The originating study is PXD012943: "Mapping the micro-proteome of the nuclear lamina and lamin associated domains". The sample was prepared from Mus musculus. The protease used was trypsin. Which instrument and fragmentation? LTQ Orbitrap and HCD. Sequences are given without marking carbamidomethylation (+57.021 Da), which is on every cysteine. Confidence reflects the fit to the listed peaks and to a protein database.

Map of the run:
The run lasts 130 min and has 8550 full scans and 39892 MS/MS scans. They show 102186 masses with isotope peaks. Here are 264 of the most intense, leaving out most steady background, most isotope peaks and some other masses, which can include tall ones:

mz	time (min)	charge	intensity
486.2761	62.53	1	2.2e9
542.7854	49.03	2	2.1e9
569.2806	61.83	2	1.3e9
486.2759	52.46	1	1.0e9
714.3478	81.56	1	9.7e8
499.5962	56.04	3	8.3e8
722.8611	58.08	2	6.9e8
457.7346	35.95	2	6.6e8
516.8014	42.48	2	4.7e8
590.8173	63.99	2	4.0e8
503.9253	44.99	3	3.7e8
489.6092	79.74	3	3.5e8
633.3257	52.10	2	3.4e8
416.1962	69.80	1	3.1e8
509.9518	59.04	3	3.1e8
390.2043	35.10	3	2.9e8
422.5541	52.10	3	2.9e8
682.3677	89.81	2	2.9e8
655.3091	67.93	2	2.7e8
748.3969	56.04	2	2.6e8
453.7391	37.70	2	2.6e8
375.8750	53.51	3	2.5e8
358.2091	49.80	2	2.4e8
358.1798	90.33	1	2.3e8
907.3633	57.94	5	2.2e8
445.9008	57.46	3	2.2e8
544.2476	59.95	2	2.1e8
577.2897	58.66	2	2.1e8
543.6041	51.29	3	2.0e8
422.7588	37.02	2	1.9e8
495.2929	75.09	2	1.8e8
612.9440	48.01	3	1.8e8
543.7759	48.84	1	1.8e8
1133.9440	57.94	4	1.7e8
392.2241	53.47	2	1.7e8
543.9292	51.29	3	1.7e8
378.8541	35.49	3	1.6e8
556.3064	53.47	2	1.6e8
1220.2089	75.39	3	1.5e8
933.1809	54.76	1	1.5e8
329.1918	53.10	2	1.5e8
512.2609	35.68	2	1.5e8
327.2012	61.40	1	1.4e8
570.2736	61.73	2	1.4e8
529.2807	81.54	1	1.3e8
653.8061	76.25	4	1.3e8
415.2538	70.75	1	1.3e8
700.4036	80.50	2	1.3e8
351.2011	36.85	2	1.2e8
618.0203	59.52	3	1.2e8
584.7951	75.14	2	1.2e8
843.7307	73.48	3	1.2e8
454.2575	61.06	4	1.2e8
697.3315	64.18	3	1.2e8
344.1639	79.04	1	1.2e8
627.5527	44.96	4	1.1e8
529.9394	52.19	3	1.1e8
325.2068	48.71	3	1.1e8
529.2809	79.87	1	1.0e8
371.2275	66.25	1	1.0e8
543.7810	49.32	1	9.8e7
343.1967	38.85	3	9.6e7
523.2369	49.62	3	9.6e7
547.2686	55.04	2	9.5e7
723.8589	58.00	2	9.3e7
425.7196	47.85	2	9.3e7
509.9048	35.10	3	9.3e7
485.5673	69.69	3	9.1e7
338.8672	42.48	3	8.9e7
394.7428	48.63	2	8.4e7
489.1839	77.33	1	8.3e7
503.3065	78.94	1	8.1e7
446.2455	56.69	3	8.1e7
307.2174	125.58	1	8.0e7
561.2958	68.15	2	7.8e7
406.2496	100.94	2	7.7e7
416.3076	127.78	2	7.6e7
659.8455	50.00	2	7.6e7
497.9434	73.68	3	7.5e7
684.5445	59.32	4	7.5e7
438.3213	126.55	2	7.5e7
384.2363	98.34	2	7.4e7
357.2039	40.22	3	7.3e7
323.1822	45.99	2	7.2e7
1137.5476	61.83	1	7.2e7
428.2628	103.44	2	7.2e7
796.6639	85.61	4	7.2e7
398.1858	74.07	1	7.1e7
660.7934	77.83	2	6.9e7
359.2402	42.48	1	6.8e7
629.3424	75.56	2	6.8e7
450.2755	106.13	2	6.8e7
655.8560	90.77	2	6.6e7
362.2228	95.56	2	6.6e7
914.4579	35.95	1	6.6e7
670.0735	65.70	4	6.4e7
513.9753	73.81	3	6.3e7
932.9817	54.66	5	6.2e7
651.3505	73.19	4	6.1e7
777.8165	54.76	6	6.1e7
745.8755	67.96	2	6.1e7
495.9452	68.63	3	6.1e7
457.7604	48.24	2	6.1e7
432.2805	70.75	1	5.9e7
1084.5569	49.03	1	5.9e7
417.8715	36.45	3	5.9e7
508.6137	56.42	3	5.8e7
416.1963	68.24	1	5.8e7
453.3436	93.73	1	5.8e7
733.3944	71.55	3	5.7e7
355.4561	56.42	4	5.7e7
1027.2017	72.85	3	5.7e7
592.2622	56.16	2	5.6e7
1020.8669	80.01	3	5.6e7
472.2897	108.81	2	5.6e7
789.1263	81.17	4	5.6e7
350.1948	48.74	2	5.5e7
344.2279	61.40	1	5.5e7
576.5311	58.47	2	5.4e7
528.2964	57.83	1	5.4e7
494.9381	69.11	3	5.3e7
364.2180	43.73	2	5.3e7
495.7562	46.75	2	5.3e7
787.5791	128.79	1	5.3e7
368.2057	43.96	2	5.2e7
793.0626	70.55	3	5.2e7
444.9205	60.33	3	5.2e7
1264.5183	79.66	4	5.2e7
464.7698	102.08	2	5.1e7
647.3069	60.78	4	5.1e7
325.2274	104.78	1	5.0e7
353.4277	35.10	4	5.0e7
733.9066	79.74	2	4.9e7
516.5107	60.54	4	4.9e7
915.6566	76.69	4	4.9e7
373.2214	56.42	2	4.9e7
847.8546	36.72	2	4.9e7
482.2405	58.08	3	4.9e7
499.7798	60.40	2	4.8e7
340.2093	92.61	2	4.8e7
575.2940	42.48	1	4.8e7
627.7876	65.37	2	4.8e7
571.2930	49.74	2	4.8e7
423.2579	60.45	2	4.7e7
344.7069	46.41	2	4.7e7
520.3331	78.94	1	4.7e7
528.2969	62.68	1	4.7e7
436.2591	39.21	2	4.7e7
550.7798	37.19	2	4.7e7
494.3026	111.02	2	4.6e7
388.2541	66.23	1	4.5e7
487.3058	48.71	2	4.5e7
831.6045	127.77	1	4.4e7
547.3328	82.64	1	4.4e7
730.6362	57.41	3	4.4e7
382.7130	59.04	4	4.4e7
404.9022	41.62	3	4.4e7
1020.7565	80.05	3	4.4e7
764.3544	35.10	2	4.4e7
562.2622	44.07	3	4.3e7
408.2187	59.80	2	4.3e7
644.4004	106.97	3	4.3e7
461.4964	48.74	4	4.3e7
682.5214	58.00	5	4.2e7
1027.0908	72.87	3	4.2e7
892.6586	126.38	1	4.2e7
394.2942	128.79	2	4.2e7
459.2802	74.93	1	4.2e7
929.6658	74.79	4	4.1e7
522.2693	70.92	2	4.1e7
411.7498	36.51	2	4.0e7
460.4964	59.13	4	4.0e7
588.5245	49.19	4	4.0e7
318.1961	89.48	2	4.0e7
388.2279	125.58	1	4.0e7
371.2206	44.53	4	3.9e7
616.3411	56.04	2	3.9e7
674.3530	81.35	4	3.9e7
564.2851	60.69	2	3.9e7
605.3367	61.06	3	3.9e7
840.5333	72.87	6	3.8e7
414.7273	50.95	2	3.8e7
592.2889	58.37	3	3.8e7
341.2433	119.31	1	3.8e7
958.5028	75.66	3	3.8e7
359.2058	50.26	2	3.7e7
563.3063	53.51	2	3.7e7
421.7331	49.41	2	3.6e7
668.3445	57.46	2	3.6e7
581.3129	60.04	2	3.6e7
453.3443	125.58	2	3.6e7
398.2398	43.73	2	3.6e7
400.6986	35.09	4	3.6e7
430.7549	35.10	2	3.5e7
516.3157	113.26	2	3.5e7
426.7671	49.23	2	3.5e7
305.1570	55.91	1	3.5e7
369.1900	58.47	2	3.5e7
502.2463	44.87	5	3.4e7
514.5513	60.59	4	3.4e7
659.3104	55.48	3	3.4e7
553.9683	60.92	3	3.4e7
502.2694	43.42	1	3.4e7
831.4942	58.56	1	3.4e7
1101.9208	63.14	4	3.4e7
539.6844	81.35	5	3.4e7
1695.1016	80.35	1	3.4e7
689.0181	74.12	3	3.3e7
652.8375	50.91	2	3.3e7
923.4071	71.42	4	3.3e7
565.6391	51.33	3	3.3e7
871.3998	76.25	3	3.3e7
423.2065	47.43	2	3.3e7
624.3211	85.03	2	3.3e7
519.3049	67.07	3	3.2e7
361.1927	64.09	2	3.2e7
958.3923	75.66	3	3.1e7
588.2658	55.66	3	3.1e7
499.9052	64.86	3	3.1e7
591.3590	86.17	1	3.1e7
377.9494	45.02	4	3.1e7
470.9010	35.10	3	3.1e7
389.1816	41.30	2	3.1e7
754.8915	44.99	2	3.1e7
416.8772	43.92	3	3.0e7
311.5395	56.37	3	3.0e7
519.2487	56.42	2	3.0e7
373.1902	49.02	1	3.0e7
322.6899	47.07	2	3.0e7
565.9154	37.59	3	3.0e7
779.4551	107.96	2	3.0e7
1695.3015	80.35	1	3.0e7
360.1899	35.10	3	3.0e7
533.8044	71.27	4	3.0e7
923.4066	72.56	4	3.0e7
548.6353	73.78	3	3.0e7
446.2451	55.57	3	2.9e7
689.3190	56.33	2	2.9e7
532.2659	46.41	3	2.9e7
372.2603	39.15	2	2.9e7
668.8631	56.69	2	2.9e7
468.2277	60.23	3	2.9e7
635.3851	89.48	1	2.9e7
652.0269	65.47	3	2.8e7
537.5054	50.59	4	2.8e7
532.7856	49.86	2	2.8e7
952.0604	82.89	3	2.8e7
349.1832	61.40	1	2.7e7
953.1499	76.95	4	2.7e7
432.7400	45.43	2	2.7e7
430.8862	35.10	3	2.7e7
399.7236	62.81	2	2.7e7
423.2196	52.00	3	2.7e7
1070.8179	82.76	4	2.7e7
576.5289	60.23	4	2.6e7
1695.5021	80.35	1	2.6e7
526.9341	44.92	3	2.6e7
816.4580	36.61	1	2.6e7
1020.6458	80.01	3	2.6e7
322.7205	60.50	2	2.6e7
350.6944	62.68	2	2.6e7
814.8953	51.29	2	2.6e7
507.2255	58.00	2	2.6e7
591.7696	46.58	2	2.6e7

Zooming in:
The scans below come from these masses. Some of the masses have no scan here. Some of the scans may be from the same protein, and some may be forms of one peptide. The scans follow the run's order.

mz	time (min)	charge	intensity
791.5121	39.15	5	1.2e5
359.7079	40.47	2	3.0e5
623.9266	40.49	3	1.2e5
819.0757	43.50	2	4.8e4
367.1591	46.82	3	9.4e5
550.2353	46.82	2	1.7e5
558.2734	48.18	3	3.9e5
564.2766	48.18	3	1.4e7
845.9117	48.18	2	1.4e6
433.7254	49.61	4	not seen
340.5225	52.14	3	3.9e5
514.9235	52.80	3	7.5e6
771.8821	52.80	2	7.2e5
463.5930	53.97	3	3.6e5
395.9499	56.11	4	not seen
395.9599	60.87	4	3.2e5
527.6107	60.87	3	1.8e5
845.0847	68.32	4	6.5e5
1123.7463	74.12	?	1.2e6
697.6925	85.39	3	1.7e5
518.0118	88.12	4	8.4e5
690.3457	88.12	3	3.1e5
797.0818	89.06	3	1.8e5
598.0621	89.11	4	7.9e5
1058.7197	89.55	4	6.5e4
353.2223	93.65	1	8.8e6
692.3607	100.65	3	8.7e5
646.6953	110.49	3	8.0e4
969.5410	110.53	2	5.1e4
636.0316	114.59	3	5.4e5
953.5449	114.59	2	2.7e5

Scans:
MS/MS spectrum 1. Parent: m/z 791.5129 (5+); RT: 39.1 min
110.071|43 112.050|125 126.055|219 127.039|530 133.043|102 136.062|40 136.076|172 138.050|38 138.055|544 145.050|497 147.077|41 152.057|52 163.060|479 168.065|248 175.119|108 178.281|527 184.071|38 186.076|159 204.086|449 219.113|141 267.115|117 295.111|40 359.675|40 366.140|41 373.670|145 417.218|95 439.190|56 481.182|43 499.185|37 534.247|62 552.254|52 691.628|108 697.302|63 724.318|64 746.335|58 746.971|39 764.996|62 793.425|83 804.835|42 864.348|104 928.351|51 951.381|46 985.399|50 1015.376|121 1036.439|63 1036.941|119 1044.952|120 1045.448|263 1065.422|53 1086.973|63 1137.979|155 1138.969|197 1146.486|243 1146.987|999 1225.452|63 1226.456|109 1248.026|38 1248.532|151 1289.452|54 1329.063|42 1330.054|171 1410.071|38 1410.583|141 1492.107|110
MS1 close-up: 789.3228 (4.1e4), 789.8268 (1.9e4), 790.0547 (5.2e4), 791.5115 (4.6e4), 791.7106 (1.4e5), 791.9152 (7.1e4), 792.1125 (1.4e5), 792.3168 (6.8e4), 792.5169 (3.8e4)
Leading candidate: RHEEGHMLN(+1864.63)CTCFGQGR (very likely, 90%)
Assignments: [(175.12, "y1"), (417.22, "y4"), (724.32, "y6"), (985.40, "y8"), (552.25, "b4"), (746.34, "b6"), (373.67, "b6^2"), (439.19, "b7^2"), (534.25, "b4-H2O"), (138.06, "oxonium HexNAc fragment"), (168.07, "oxonium HexNAc-2H2O"), (186.08, "oxonium HexNAc-H2O"), (204.09, "oxonium HexNAc"), (366.14, "oxonium HexHexNAc"), (1044.95, "Y0^2"), (1146.49, "Y1^2"), (1248.03, "Y2^2"), (1329.06, "Y3^2"), (1410.07, "Y4^2"), (110.07, "imm. H"), (133.04, "imm. C(cam)"), (1045.45, "Y0^2 13C")]

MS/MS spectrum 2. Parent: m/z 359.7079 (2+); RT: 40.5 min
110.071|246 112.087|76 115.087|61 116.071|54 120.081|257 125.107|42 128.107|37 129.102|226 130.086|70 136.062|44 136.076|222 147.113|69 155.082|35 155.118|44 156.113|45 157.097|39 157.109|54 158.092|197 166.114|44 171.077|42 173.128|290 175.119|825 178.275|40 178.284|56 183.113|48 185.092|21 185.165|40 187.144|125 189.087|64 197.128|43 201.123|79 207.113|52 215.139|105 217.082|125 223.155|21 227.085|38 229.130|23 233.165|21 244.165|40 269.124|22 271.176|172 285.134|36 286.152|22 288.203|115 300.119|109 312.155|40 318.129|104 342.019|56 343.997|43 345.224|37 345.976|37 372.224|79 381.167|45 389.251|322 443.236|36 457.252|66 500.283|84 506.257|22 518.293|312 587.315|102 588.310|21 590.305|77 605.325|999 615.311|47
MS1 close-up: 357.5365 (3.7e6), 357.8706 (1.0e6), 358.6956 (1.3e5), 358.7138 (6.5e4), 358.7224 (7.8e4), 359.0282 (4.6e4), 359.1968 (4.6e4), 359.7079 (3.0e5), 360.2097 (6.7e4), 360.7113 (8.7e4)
Leading candidate: unidentified

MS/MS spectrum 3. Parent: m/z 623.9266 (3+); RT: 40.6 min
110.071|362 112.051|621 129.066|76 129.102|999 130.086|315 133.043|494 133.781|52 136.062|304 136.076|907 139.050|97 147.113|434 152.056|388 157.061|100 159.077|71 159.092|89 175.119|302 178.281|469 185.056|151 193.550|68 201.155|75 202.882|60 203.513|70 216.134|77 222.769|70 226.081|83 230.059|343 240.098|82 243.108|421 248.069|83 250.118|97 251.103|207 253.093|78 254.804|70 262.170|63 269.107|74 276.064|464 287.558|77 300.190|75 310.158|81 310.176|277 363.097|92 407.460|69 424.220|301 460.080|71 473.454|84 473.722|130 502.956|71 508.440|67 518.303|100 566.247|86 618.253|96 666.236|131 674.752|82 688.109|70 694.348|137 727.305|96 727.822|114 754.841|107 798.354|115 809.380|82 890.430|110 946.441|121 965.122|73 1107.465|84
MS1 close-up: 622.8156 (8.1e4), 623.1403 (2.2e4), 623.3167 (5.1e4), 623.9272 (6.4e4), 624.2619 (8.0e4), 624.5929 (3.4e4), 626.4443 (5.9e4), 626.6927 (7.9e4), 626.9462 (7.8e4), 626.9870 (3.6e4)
Leading candidate: CDSSKWCHDNGVNYK (near certain, 99%)
Assignments: [(147.11, "y1"), (310.18, "y2"), (424.22, "y3"), (694.35, "y6"), (809.38, "y7"), (946.44, "y8"), (473.72, "y8^2"), (276.06, "b2"), (363.10, "b3"), (129.10, "y1-H2O"), (130.09, "y1-NH3"), (133.04, "a1"), (248.07, "a2"), (618.25, "parent-NH3^3"), (110.07, "imm. H"), (136.08, "imm. Y"), (159.09, "imm. W")]

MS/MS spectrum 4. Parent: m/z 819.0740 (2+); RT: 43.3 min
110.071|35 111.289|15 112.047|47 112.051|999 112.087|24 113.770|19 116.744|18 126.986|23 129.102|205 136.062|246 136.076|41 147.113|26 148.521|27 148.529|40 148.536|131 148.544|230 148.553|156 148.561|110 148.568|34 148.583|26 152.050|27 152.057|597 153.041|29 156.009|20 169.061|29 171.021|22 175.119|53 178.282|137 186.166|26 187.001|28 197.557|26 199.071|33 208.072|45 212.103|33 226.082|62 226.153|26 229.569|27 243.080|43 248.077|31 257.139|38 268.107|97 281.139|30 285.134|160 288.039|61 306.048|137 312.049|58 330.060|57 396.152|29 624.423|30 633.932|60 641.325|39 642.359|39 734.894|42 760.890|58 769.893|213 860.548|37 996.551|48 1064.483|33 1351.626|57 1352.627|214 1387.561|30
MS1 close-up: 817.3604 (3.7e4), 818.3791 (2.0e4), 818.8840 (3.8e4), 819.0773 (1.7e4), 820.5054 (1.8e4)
Leading candidate: no confident match

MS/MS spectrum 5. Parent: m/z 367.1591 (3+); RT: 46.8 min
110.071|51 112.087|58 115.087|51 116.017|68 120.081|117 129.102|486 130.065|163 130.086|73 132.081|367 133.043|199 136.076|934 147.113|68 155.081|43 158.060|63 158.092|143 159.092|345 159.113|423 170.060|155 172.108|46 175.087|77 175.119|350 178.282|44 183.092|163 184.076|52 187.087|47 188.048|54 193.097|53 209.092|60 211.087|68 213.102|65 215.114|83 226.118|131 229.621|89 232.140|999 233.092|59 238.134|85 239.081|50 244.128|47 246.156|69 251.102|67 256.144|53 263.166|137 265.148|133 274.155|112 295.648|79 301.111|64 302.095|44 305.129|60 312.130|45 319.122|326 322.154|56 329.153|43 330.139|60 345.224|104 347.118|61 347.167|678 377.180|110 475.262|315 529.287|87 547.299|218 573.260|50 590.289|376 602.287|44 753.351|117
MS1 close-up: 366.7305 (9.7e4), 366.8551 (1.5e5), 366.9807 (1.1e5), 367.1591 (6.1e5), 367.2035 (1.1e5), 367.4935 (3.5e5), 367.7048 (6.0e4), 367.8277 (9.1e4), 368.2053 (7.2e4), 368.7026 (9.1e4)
Leading candidate: CWYDKDGR (near certain, 99%)
Assignments: [(175.12, "y1"), (232.14, "y2"), (347.17, "y3"), (475.26, "y4"), (238.13, "y4^2"), (590.29, "y5"), (295.65, "y5^2"), (753.35, "y6"), (377.18, "y6^2"), (347.12, "b2"), (158.09, "y1-NH3"), (215.11, "y2-NH3"), (329.15, "y3-H2O"), (330.14, "y3-NH3"), (229.62, "y4-NH3^2"), (573.26, "y5-NH3"), (133.04, "a1"), (319.12, "a2"), (244.13, "internal DK"), (112.09, "imm. R-NH3"), (136.08, "imm. Y"), (159.09, "imm. W")]

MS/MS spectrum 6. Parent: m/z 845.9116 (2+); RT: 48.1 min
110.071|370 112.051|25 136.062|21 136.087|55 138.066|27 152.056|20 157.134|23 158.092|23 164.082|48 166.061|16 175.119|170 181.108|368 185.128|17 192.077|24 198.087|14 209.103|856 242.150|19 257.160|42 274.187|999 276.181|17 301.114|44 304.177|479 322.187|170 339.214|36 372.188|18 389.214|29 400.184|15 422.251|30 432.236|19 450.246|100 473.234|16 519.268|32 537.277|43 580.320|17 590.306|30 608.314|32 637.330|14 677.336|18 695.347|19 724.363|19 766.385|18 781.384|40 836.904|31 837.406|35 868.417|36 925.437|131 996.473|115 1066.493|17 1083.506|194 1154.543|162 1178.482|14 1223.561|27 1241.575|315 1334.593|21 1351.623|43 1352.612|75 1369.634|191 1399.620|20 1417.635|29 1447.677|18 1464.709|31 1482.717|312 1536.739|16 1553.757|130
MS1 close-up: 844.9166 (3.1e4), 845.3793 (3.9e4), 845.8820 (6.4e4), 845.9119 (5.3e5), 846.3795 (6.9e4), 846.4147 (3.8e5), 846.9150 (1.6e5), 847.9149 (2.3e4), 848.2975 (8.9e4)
Leading candidate: HALQSASAGSGSFTDVR (near certain, 99%)
Assignments: [(175.12, "y1"), (274.19, "y2"), (389.21, "y3"), (637.33, "y5"), (724.36, "y6"), (781.38, "y7"), (868.42, "y8"), (925.44, "y9"), (996.47, "y10"), (1083.51, "y11"), (1154.54, "y12"), (1241.58, "y13"), (1369.63, "y14"), (1482.72, "y15"), (1553.76, "y16"), (209.10, "b2"), (322.19, "b3"), (450.25, "b4"), (537.28, "b5"), (608.31, "b6"), (695.35, "b7"), (766.39, "b8"), (1417.64, "b15"), (158.09, "y1-NH3"), (257.16, "y2-NH3"), (372.19, "y3-NH3"), (473.23, "y4-NH3"), (1223.56, "y13-H2O"), (1351.62, "y14-H2O"), (1352.61, "y14-NH3"), (1464.71, "y15-H2O"), (1536.74, "y16-NH3"), (304.18, "b3-H2O"), (432.24, "b4-H2O"), (519.27, "b5-H2O"), (590.31, "b6-H2O"), (677.34, "b7-H2O"), (1399.62, "b15-H2O"), (181.11, "a2"), (422.25, "a4"), (580.32, "a6"), (836.90, "parent-H2O^2"), (157.13, "internal AL-CO"), (185.13, "internal AL"), (242.15, "internal LQ"), (110.07, "imm. H"), (837.41, "parent-H2O^2 13C")]

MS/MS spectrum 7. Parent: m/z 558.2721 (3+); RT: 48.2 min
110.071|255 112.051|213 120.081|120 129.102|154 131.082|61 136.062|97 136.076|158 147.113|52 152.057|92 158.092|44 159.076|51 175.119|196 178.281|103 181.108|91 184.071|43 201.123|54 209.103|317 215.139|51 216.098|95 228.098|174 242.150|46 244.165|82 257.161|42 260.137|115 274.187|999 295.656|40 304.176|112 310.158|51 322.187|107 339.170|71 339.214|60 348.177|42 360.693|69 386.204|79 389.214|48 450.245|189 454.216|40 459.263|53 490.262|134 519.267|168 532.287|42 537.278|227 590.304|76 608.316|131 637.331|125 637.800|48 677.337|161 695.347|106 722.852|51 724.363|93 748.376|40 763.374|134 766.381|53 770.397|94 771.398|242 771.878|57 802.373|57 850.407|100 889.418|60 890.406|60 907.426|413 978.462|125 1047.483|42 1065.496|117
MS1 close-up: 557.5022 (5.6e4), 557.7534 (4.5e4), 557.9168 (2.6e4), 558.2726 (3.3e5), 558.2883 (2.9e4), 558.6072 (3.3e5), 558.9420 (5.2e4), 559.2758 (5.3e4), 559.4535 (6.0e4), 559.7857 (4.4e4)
Against scan 6, this peptide measures about 18.01 Da lighter. Recurring here: scan 6's b5, b6, b7, b8, y1, y2, y3 and y5. Shifted by that mass: scan 6's y7 to 763.37, y8 to 850.41, y9 to 907.43, y10 to 978.46, y11 to 1065.50.
Leading candidate: HALQSASAGSGS(-18.01)FTDVR (toss-up, 50%); HALQSASAGS(-18.01)GSFTDVR (long shot, 25%)
Too few site-determining ions to place the modification firmly.
Assignments for the leading candidate: [(175.12, "y1"), (274.19, "y2"), (389.21, "y3"), (490.26, "y4"), (637.33, "y5"), (763.37, "y7"), (850.41, "y8"), (907.43, "y9"), (454.22, "y9^2"), (978.46, "y10"), (1065.50, "y11"), (209.10, "b2"), (322.19, "b3"), (450.25, "b4"), (537.28, "b5"), (608.32, "b6"), (695.35, "b7"), (348.18, "b7^2"), (766.38, "b8"), (158.09, "y1-NH3"), (257.16, "y2-NH3"), (889.42, "y9-H2O"), (890.41, "y9-NH3"), (1047.48, "y11-H2O"), (304.18, "b3-H2O"), (519.27, "b5-H2O"), (260.14, "b5-H2O^2"), (590.30, "b6-H2O"), (295.66, "b6-H2O^2"), (677.34, "b7-H2O"), (339.17, "b7-H2O^2"), (748.38, "b8-H2O"), (181.11, "a2"), (131.08, "internal SA-CO"), (159.08, "internal SA"), (216.10, "internal QS"), (242.15, "internal LQ"), (110.07, "imm. H"), (120.08, "imm. F")]

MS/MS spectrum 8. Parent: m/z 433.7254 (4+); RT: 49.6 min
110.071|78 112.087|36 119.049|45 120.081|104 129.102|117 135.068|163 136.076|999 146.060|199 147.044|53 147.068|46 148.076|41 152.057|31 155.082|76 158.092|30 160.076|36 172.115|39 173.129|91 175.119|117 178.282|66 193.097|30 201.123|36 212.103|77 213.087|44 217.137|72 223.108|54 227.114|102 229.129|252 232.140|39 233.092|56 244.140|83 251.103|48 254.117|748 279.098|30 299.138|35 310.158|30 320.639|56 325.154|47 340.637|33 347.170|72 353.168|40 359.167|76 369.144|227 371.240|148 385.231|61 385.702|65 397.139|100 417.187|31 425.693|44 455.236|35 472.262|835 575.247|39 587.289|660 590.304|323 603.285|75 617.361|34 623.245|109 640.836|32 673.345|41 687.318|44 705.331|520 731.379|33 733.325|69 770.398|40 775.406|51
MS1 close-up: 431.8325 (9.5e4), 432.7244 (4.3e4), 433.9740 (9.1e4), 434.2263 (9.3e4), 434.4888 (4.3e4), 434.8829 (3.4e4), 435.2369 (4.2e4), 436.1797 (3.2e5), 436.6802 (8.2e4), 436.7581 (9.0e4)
Leading candidate: FINHHCEPNLVPVR (toss-up, 60%)
Assignments: [(175.12, "y1"), (371.24, "y3"), (575.25, "b9^2"), (158.09, "y1-NH3"), (110.07, "imm. H"), (112.09, "imm. R-NH3"), (120.08, "imm. F")]

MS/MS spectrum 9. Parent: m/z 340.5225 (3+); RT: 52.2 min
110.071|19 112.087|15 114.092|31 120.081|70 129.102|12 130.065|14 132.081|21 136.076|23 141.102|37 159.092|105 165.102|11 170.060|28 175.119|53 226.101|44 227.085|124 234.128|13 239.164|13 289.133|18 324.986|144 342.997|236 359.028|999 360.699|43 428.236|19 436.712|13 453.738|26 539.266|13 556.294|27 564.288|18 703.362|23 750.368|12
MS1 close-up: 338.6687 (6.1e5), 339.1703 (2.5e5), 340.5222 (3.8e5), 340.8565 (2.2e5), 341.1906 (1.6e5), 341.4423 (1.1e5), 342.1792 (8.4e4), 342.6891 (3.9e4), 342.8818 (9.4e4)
Leading candidate: IWFQNRR (near certain, 98%)
Assignments: [(175.12, "y1"), (360.70, "y5^2"), (453.74, "y6^2"), (428.24, "y3-NH3"), (556.29, "y4-NH3"), (703.36, "y5-NH3"), (112.09, "imm. R-NH3"), (120.08, "imm. F"), (159.09, "imm. W")]

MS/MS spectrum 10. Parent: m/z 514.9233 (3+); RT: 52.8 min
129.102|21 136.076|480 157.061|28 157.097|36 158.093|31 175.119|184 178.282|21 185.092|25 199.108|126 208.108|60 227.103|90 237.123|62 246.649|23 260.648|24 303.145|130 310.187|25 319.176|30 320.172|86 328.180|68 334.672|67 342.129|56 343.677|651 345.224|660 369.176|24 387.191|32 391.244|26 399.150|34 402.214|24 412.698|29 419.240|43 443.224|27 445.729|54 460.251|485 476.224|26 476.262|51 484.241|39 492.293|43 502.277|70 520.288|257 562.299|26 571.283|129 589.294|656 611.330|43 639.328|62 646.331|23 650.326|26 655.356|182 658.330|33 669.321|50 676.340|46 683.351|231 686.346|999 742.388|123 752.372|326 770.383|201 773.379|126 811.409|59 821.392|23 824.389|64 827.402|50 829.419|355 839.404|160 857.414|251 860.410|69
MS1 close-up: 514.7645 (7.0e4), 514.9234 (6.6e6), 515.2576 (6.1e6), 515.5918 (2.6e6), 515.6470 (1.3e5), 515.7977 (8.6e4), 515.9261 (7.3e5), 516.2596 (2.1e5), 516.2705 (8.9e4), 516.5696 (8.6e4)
Leading candidate: YRVTYSSPEDGIR (near certain, 99%)
Assignments: [(175.12, "y1"), (345.22, "y3"), (460.25, "y4"), (589.29, "y5"), (686.35, "y6"), (343.68, "y6^2"), (773.38, "y7"), (387.19, "y7^2"), (860.41, "y8"), (320.17, "b2"), (419.24, "b3"), (520.29, "b4"), (260.65, "b4^2"), (683.35, "b5"), (770.38, "b6"), (857.41, "b7"), (158.09, "y1-NH3"), (443.22, "y4-NH3"), (571.28, "y5-H2O"), (669.32, "y6-NH3"), (334.67, "y6-H2O^2"), (303.15, "b2-NH3"), (402.21, "b3-NH3"), (502.28, "b4-H2O"), (752.37, "b6-H2O"), (839.40, "b7-H2O"), (391.24, "a3"), (492.29, "a4"), (655.36, "a5"), (742.39, "a6"), (829.42, "a7"), (157.10, "internal SP-CO"), (185.09, "internal SP"), (199.11, "internal PE-CO"), (227.10, "internal PE"), (342.13, "internal PED"), (399.15, "internal PEDG"), (136.08, "imm. Y")]

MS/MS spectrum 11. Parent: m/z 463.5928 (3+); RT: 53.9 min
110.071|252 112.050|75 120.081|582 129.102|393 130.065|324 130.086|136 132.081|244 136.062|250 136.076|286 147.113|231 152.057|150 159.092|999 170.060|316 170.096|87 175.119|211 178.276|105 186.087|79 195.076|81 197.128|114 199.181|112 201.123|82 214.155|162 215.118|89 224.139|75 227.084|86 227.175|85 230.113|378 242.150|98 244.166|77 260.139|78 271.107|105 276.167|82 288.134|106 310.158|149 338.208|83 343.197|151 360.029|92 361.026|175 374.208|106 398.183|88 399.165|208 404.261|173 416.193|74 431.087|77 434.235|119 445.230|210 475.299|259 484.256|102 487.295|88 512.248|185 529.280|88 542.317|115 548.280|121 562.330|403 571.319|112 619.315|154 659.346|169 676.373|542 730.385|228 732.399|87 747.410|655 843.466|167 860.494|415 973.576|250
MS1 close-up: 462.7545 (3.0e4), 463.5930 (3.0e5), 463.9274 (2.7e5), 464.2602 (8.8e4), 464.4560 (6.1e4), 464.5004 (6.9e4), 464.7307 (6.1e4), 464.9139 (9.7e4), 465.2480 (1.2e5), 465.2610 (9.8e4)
Leading candidate: WTQLLANSATRK (near certain, 99%)
Assignments: [(147.11, "y1"), (404.26, "y3"), (475.30, "y4"), (562.33, "y5"), (676.37, "y6"), (747.41, "y7"), (374.21, "y7^2"), (860.49, "y8"), (973.58, "y9"), (487.30, "y9^2"), (288.13, "b2"), (416.19, "b3"), (529.28, "b4"), (129.10, "y1-H2O"), (130.09, "y1-NH3"), (659.35, "y6-NH3"), (730.39, "y7-NH3"), (843.47, "y8-NH3"), (542.32, "y10-H2O^2"), (398.18, "b3-H2O"), (399.17, "b3-NH3"), (512.25, "b4-NH3"), (260.14, "a2"), (186.09, "internal AN"), (199.18, "internal LL-CO"), (214.16, "internal QL-CO"), (227.18, "internal LL"), (230.11, "internal TQ"), (242.15, "internal QL"), (343.20, "internal TQL"), (159.09, "imm. W")]

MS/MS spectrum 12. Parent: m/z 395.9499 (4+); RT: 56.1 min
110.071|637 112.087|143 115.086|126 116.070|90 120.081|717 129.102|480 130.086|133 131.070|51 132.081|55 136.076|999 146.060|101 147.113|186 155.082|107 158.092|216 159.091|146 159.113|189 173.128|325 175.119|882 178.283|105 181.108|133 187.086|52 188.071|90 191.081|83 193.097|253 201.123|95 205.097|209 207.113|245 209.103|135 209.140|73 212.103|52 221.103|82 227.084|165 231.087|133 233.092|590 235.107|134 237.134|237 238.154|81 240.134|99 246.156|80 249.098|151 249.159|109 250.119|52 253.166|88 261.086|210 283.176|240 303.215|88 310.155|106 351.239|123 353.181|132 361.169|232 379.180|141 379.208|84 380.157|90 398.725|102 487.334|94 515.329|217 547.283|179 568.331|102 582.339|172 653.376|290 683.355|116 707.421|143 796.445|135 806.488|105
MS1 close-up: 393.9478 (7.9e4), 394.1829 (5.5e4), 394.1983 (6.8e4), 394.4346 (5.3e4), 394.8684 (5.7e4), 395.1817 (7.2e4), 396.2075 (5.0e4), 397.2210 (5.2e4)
Leading candidate: SFNYSSVLDQHKR (near certain, 98%)
Assignments: [(175.12, "y1"), (303.22, "y2"), (568.33, "y4"), (683.36, "y5"), (796.45, "y6"), (398.73, "y6^2"), (235.11, "b2"), (158.09, "y1-NH3"), (207.11, "a2"), (110.07, "imm. H"), (112.09, "imm. R-NH3"), (120.08, "imm. F"), (136.08, "imm. Y")]

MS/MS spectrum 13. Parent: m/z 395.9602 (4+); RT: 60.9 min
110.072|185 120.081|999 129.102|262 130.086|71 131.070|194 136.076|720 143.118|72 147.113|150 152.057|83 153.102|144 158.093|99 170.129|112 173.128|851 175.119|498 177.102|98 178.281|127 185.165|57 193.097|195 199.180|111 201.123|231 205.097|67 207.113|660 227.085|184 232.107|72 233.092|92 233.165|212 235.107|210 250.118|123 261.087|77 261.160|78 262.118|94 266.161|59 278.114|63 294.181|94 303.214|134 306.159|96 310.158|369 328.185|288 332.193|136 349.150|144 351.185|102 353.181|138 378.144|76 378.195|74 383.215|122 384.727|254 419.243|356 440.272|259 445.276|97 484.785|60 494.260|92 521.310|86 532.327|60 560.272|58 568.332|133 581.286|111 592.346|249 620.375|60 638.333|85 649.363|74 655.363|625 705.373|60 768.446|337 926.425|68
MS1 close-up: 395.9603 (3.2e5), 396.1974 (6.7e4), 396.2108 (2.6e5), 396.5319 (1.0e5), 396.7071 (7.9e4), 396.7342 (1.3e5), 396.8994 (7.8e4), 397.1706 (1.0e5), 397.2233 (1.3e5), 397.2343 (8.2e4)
Leading candidate: SFNYTSLLSQHKR (near certain, 99%)
Assignments: [(175.12, "y1"), (303.21, "y2"), (440.27, "y3"), (568.33, "y4"), (655.36, "y5"), (328.19, "y5^2"), (768.45, "y6"), (384.73, "y6^2"), (484.79, "y8^2"), (235.11, "b2"), (349.15, "b3"), (158.09, "y1-NH3"), (638.33, "y5-NH3"), (207.11, "a2"), (173.13, "internal SL-CO"), (201.12, "internal SL"), (250.12, "internal NY-CO"), (262.12, "internal FN"), (266.16, "internal HK"), (278.11, "internal NY"), (110.07, "imm. H"), (120.08, "imm. F"), (136.08, "imm. Y")]

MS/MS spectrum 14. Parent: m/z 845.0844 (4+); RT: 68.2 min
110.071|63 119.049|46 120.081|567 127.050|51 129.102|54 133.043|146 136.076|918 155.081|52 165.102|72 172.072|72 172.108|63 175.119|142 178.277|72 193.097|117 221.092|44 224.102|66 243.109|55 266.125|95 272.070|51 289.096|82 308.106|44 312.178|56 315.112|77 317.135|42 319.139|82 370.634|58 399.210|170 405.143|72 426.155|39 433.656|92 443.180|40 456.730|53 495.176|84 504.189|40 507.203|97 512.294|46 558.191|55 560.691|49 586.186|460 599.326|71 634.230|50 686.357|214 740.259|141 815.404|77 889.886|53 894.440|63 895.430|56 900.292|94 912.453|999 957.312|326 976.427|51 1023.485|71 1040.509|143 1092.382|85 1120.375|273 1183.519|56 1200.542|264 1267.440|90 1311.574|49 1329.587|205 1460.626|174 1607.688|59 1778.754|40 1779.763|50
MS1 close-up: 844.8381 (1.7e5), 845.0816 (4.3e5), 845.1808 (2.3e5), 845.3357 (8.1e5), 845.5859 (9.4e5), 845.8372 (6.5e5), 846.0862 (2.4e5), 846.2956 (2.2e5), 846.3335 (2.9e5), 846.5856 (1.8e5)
Leading candidate: HQCCPGCGYFCTAGNFMECQPESSISHR (near certain, 99%)
Assignments: [(175.12, "y1"), (312.18, "y2"), (399.21, "y3"), (512.29, "y4"), (599.33, "y5"), (686.36, "y6"), (815.40, "y7"), (912.45, "y8"), (456.73, "y8^2"), (1040.51, "y9"), (1200.54, "y10"), (1329.59, "y11"), (1460.63, "y12"), (1607.69, "y13"), (1778.75, "y15"), (889.89, "y15^2"), (266.13, "b2"), (426.16, "b3"), (586.19, "b4"), (740.26, "b6"), (370.63, "b6^2"), (900.29, "b7"), (957.31, "b8"), (1120.38, "b9"), (560.69, "b9^2"), (1267.44, "b10"), (634.23, "b10^2"), (894.44, "y8-H2O"), (895.43, "y8-NH3"), (1023.49, "y9-NH3"), (1183.52, "y10-NH3"), (1311.57, "y11-H2O"), (558.19, "a4"), (1092.38, "a9"), (155.08, "internal PG"), (172.07, "internal GN"), (193.10, "internal GY-CO"), (221.09, "internal GY"), (243.11, "internal AGN"), (289.10, "internal QC"), (308.11, "internal FC"), (315.11, "internal CPG"), (319.14, "internal GNF"), (110.07, "imm. H"), (120.08, "imm. F"), (133.04, "imm. C(cam)"), (136.08, "imm. Y"), (1779.76, "y15 13C")]

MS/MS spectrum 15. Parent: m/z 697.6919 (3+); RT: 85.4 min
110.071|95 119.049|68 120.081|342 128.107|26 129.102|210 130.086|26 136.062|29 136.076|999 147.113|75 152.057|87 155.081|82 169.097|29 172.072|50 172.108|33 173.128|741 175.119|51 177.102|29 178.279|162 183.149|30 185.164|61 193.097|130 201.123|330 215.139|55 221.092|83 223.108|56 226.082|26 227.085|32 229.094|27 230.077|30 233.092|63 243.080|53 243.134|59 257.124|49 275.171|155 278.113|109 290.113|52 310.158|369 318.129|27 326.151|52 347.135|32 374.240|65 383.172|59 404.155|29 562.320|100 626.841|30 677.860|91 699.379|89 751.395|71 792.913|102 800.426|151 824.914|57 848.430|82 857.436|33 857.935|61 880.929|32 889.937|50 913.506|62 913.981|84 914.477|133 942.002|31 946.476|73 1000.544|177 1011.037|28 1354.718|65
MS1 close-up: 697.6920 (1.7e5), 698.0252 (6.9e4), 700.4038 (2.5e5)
Leading candidate: TVIEM(+15.99)FK(+226.08)SITHSTVGAK (very likely, 90%)
Assignments: [(147.11, "y1"), (275.17, "y3"), (374.24, "y4"), (562.32, "y6"), (699.38, "y7"), (800.43, "y8"), (913.51, "y9"), (1000.54, "y10"), (1354.72, "y11"), (677.86, "y11^2"), (751.40, "y12^2"), (824.91, "y13^2"), (201.12, "b2"), (129.10, "y1-H2O"), (130.09, "y1-NH3"), (792.91, "y13-CH4SO^2"), (880.93, "y14-NH3^2"), (173.13, "a2"), (215.14, "internal IT"), (243.13, "internal IE"), (110.07, "imm. H"), (120.08, "imm. F")]

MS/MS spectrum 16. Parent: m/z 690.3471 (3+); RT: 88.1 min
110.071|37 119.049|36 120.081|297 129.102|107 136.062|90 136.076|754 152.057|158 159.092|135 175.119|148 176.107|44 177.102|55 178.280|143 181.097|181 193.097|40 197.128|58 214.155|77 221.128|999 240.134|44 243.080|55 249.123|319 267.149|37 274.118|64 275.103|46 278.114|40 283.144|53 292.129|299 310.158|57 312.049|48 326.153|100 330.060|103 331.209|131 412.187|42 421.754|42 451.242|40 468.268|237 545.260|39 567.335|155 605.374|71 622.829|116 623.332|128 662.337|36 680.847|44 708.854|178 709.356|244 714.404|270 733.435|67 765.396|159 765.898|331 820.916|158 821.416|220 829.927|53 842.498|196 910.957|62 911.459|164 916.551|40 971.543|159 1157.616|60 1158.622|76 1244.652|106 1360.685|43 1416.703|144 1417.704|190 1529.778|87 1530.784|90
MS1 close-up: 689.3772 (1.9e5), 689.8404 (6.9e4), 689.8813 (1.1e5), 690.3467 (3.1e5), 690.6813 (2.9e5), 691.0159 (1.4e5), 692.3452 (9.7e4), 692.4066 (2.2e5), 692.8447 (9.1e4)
Leading candidate: TFYQIGDSWEKFVHGVR (near certain, 99%)
Assignments: [(175.12, "y1"), (331.21, "y3"), (468.27, "y4"), (567.34, "y5"), (714.40, "y6"), (842.50, "y7"), (421.75, "y7^2"), (971.54, "y8"), (1157.62, "y9"), (1244.65, "y10"), (622.83, "y10^2"), (1416.70, "y12"), (708.85, "y12^2"), (1529.78, "y13"), (765.40, "y13^2"), (910.96, "y15^2"), (249.12, "b2"), (412.19, "b3"), (451.24, "y4-NH3"), (820.92, "y14-NH3^2"), (221.13, "a2"), (274.12, "internal SW"), (292.13, "internal YQ"), (110.07, "imm. H"), (120.08, "imm. F"), (136.08, "imm. Y"), (159.09, "imm. W"), (623.33, "y10^2 13C"), (709.36, "y12^2 13C"), (821.42, "y14-NH3^2 13C"), (1158.62, "y9 13C"), (1417.70, "y12 13C"), (1530.78, "y13 13C")]

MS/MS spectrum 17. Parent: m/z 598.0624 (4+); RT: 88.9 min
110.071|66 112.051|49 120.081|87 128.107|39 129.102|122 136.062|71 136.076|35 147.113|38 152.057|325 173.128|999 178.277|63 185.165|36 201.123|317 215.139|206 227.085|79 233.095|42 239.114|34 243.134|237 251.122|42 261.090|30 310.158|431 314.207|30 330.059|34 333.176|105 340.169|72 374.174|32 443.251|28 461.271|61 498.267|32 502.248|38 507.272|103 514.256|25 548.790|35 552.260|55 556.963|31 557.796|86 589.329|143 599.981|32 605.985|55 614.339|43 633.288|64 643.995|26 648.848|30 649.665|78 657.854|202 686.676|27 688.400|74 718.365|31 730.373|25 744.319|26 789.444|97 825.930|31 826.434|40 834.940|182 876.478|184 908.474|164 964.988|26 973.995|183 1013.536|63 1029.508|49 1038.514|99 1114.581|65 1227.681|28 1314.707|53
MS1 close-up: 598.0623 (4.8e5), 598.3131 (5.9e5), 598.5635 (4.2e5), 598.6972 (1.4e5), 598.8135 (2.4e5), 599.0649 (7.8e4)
Relative to scan 15, the neutral mass is about 298.17 Da heavier. The peaks in common include scan 15's b2 and y1. Shifted by that mass, divided by the ion's charge: that scan's y13^2 to 974.00 (y16^2 here).
Leading candidate: TVIEMFK(+226.08)SITHSTVGAKGEK (very likely, 90%)
Assignments: [(147.11, "y1"), (333.18, "y3"), (461.27, "y4"), (589.33, "y6"), (688.40, "y7"), (789.44, "y8"), (876.48, "y9"), (1013.54, "y10"), (507.27, "y10^2"), (1114.58, "y11"), (557.80, "y11^2"), (614.34, "y12^2"), (1314.71, "y13"), (657.85, "y13^2"), (834.94, "y14^2"), (556.96, "y14^3"), (908.47, "y15^2"), (605.99, "y15^3"), (974.00, "y16^2"), (649.67, "y16^3"), (1038.51, "y17^2"), (730.37, "y18^3"), (201.12, "b2"), (314.21, "b3"), (443.25, "b4"), (964.99, "b16^2"), (129.10, "y1-H2O"), (498.27, "y10-H2O^2"), (548.79, "y11-H2O^2"), (648.85, "y13-H2O^2"), (825.93, "y14-H2O^2"), (826.43, "y14-NH3^2"), (1029.51, "y17-H2O^2"), (173.13, "a2"), (215.14, "internal IT"), (233.10, "internal EM-CO"), (239.11, "internal TH"), (243.13, "internal IE"), (261.09, "internal EM"), (374.17, "internal IEM"), (502.25, "internal FK(+226.08)"), (633.29, "internal MFK(+226.08)"), (110.07, "imm. H"), (120.08, "imm. F")]

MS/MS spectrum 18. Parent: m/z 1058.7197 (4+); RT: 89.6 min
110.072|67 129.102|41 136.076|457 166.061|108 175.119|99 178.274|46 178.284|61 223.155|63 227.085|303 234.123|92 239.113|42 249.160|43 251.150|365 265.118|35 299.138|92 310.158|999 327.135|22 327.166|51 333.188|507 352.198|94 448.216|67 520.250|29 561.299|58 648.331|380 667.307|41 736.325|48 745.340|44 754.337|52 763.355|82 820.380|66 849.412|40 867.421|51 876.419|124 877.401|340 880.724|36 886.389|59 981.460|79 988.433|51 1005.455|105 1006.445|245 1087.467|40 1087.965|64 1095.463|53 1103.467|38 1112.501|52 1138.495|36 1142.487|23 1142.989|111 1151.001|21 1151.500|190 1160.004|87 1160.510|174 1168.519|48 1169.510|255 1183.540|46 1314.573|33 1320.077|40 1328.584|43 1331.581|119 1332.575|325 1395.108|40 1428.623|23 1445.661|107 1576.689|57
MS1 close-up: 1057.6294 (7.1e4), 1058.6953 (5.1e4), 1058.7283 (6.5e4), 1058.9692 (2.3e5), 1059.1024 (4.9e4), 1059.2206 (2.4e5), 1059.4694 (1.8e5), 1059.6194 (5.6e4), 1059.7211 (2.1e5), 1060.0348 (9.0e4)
Leading candidate: IHTGEESLNMANMESHSGTFQK(+226.08)MIYYEGGN(+0.98)SLDGTR (very likely, 90%)
Assignments: [(175.12, "y1"), (333.19, "y3"), (448.22, "y4"), (561.30, "y5"), (648.33, "y6"), (763.36, "y7"), (820.38, "y8"), (877.40, "y9"), (1006.45, "y10"), (1169.51, "y11"), (1332.58, "y12"), (1445.66, "y13"), (1576.69, "y14"), (251.15, "b2"), (352.20, "b3"), (667.31, "b6"), (754.34, "b7"), (867.42, "b8"), (981.46, "b9"), (1112.50, "b10"), (1183.54, "b11"), (1428.62, "b13"), (1087.47, "b20^2"), (1151.50, "b21^2"), (1328.58, "b22^2"), (988.43, "y10-H2O"), (520.25, "b5-H2O"), (736.33, "b7-H2O"), (849.41, "b8-H2O"), (1142.49, "b21-H2O^2"), (1142.99, "b21-NH3^2"), (1320.08, "b22-NH3^2"), (223.16, "a2"), (239.11, "internal HT"), (299.14, "internal YY-CO"), (327.14, "internal YY"), (110.07, "imm. H"), (136.08, "imm. Y"), (1087.97, "b20^2 13C")]

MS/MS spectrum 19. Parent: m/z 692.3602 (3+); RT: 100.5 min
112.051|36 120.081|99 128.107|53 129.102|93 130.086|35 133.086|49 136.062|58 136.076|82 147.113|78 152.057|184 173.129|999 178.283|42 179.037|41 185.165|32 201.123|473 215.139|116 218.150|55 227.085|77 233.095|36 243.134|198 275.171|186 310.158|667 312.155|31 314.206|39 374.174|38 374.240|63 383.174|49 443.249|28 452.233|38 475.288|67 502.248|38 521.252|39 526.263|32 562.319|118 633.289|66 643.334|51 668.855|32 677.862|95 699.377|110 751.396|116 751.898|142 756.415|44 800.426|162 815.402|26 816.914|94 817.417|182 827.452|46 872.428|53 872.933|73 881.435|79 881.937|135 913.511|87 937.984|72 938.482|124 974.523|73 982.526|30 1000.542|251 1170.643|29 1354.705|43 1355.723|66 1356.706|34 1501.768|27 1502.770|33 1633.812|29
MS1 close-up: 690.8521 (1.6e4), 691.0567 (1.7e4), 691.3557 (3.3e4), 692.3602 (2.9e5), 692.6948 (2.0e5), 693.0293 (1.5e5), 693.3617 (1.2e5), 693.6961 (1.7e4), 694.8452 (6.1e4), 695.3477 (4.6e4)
Relative to scan 15, the neutral mass is about 16.00 Da lighter. The peaks in common include scan 15's y6, y7, y8, y9, y10, y11, y11^2 and y12^2. Moved by the same mass, divided by the ion's charge: that scan's y13^2 to 816.91.
Leading candidate: TVIEMFK(+226.08)SITHSTVGAK (very likely, 90%)
Assignments: [(147.11, "y1"), (218.15, "y2"), (275.17, "y3"), (374.24, "y4"), (475.29, "y5"), (562.32, "y6"), (699.38, "y7"), (800.43, "y8"), (913.51, "y9"), (1000.54, "y10"), (1354.71, "y11"), (677.86, "y11^2"), (751.40, "y12^2"), (816.91, "y13^2"), (881.44, "y14^2"), (937.98, "y15^2"), (201.12, "b2"), (314.21, "b3"), (443.25, "b4"), (129.10, "y1-H2O"), (130.09, "y1-NH3"), (982.53, "y10-H2O"), (668.86, "y11-H2O^2"), (872.43, "y14-H2O^2"), (173.13, "a2"), (215.14, "internal IT"), (243.13, "internal IE"), (374.17, "internal IEM"), (502.25, "internal FK(+226.08)"), (633.29, "internal MFK(+226.08)"), (120.08, "imm. F"), (751.90, "y12^2 13C"), (817.42, "y13^2 13C"), (872.93, "y14-H2O^2 13C"), (881.94, "y14^2 13C"), (938.48, "y15^2 13C")]

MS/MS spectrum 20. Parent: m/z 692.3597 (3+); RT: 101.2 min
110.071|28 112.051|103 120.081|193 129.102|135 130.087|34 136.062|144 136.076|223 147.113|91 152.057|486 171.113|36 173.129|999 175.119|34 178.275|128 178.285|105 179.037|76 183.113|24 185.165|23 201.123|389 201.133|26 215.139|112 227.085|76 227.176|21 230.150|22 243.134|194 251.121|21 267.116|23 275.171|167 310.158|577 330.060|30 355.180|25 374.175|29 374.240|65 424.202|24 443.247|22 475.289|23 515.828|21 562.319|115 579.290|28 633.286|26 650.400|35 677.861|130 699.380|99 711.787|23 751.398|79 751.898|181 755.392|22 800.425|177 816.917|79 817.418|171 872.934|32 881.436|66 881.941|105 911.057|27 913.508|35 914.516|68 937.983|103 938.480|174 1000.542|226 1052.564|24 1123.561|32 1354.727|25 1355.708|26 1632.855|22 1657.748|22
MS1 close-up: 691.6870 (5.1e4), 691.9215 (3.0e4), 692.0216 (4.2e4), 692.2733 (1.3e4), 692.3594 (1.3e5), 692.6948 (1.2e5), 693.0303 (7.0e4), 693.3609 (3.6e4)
The same precursor as scan 19. Recurring here: that scan's y9, y10, y11, y11^2, y12^2, y13^2, y14^2 and y15^2.
Leading candidate: TVIEMFK(+226.08)SITHSTVGAK (very likely, 90%)
Assignments: [(147.11, "y1"), (275.17, "y3"), (374.24, "y4"), (475.29, "y5"), (562.32, "y6"), (699.38, "y7"), (800.43, "y8"), (913.51, "y9"), (1000.54, "y10"), (1354.73, "y11"), (677.86, "y11^2"), (751.40, "y12^2"), (816.92, "y13^2"), (881.44, "y14^2"), (937.98, "y15^2"), (201.12, "b2"), (443.25, "b4"), (129.10, "y1-H2O"), (130.09, "y1-NH3"), (872.93, "y14-NH3^2"), (183.11, "b2-H2O"), (173.13, "a2"), (215.14, "internal IT"), (243.13, "internal IE"), (374.18, "internal IEM"), (633.29, "internal MFK(+226.08)"), (110.07, "imm. H"), (120.08, "imm. F"), (881.94, "y14^2 13C"), (938.48, "y15^2 13C")]

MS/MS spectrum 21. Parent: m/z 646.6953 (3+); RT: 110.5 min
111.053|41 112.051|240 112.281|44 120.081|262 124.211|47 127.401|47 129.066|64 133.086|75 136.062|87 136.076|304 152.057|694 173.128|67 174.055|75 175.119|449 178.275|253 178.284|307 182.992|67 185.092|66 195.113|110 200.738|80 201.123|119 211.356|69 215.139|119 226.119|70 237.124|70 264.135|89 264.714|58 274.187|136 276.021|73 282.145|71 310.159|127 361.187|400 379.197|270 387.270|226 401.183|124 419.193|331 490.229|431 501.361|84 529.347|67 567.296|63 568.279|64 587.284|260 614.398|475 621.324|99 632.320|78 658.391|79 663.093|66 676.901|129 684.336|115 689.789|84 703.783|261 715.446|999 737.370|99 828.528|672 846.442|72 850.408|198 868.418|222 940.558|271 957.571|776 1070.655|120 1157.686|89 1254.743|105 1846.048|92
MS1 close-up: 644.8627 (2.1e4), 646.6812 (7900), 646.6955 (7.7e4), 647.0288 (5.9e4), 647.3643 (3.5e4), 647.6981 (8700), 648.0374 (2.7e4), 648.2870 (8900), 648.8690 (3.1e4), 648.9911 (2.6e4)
Leading candidate: VTW(+31.99)APPPSIELTNLLVR (very likely, 90%)
Assignments: [(175.12, "y1"), (274.19, "y2"), (387.27, "y3"), (614.40, "y5"), (715.45, "y6"), (828.53, "y7"), (957.57, "y8"), (1070.66, "y9"), (1157.69, "y10"), (1254.74, "y11"), (201.12, "b2"), (419.19, "b3"), (490.23, "b4"), (587.28, "b5"), (684.34, "b6"), (868.42, "b8"), (401.18, "b3-H2O"), (850.41, "b8-H2O"), (173.13, "a2"), (185.09, "internal PS"), (195.11, "internal PP"), (215.14, "internal LT"), (264.14, "internal PPS-H2O"), (282.15, "internal PPS"), (379.20, "internal PPPS"), (621.32, "internal PPPSIE")]

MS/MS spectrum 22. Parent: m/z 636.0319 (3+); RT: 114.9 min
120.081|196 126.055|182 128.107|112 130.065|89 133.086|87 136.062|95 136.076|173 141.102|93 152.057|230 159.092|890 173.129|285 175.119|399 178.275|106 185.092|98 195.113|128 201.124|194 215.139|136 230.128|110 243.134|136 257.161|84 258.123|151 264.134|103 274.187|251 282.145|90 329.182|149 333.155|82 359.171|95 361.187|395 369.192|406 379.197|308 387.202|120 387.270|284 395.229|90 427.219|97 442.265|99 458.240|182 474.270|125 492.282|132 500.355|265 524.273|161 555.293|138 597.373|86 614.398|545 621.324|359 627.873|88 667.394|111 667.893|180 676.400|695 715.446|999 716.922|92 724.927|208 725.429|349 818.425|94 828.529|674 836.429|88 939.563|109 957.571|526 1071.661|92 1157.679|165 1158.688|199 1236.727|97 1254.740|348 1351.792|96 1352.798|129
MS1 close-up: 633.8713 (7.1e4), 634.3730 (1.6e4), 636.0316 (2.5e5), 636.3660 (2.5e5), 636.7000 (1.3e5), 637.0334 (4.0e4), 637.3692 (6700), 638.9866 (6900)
Against scan 21, the neutral mass is about 31.99 Da lighter. The peaks in common include scan 21's y2, y3, y5, y6, y7, y8, y10 and y11. Moved by the same mass: that scan's b3 to 387.20, b4 to 458.24, b5 to 555.29, b8 to 836.43.
Leading candidate: VTWAPPPSIELTNLLVR (near certain, 99%)
Assignments: [(175.12, "y1"), (274.19, "y2"), (387.27, "y3"), (500.36, "y4"), (614.40, "y5"), (715.45, "y6"), (828.53, "y7"), (957.57, "y8"), (1157.68, "y10"), (1254.74, "y11"), (627.87, "y11^2"), (1351.79, "y12"), (676.40, "y12^2"), (724.93, "y13^2"), (201.12, "b2"), (387.20, "b3"), (458.24, "b4"), (555.29, "b5"), (836.43, "b8"), (257.16, "y2-NH3"), (597.37, "y5-NH3"), (939.56, "y8-H2O"), (1236.73, "y11-H2O"), (667.39, "y12-H2O^2"), (667.89, "y12-NH3^2"), (369.19, "b3-H2O"), (818.43, "b8-H2O"), (173.13, "a2"), (185.09, "internal PS"), (195.11, "internal PP"), (215.14, "internal LT"), (230.13, "internal WA-CO"), (243.13, "internal IE"), (258.12, "internal WA"), (264.13, "internal PPS-H2O"), (282.15, "internal PPS"), (329.18, "internal LTN"), (359.17, "internal TWA"), (379.20, "internal PPPS"), (395.23, "internal PPSI"), (427.22, "internal PSIE"), (442.27, "internal LTNL"), (492.28, "internal PPPSI"), (524.27, "internal PPSIE"), (621.32, "internal PPPSIE"), (159.09, "imm. W"), (725.43, "y13^2 13C"), (1158.69, "y10 13C"), (1352.80, "y12 13C")]

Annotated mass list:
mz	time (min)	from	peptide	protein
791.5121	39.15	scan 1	RHEEGHMLN(+1864.63)CTCFGQGR	Fn1
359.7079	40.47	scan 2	unknown	-
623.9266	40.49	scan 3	CDSSKWCHDNGVNYK	Fn1
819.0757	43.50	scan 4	unknown	-
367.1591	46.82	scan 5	CWYDKDGR	Ehmt1 (or a close relative)
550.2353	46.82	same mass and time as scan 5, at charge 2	CWYDKDGR	Ehmt1 (or a close relative)
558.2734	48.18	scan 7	HALQSASAGSGS(-18.01)FTDVR (uncertain)	Fn1, if the peptide is right
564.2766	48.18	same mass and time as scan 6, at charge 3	HALQSASAGSGSFTDVR	Fn1
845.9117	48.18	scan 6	HALQSASAGSGSFTDVR	Fn1
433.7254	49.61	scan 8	FINHHCEPNLVPVR (uncertain)	Ehmt1, if the peptide is right
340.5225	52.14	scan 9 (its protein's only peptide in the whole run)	IWFQNRR	Gbx1 (or a close relative) (rests on one peptide)
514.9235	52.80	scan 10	YRVTYSSPEDGIR	Fn1
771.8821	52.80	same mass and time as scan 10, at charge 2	YRVTYSSPEDGIR	Fn1
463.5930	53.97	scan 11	WTQLLANSATRK	Sptan1
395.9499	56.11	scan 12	SFNYSSVLDQHKR	Zfp62
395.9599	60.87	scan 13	SFNYTSLLSQHKR	Zfp62
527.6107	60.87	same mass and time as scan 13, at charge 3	SFNYTSLLSQHKR	Zfp62
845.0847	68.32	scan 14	HQCCPGCGYFCTAGNFMECQPESSISHR	Ehmt1
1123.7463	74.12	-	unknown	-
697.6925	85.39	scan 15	TVIEM(+15.99)FK(+226.08)SITHSTVGAK	Ehmt1
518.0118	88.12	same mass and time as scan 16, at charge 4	TFYQIGDSWEKFVHGVR	Fn1
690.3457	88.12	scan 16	TFYQIGDSWEKFVHGVR	Fn1
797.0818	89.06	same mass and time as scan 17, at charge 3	TVIEMFK(+226.08)SITHSTVGAKGEK	Ehmt1
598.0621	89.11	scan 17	TVIEMFK(+226.08)SITHSTVGAKGEK	Ehmt1
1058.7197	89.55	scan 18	IHTGEESLNMANMESHSGTFQK(+226.08)MIYYEGGN(+0.98)SLDGTR	Zfp62
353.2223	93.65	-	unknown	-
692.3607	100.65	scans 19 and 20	TVIEMFK(+226.08)SITHSTVGAK	Ehmt1
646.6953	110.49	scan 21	VTW(+31.99)APPPSIELTNLLVR	Fn1
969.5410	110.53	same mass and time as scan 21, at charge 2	VTW(+31.99)APPPSIELTNLLVR	Fn1
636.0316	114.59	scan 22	VTWAPPPSIELTNLLVR	Fn1
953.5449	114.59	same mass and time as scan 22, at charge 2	VTWAPPPSIELTNLLVR	Fn1

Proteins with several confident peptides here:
- Scans 1, 3, 6, 10, 16, 21 and 22: 6 peptides of Fibronectin (Fn1, P11276). These scans cover residues 274-290, 534-550, 568-584, 1375-1391, 1752-1764 and 2335-2349 of its 2477 residues. Scan 7 may belong here too.
- Scans 5, 14, 15, 17, 19 and 20: 4 peptides of Histone-lysine N-methyltransferase EHMT1 (Ehmt1, Q5DW34). These scans cover residues 309-328, 585-612 and 1080-1087 of its 1296 residues. 1 of the peptides could also come from a close relative. Scan 8 may belong here too.
- Scans 12, 13 and 18: 3 peptides of Zinc finger protein 62 (Zfp62, Q8C827). These scans cover residues 223-235, 615-627 and 851-886 of its 914 residues.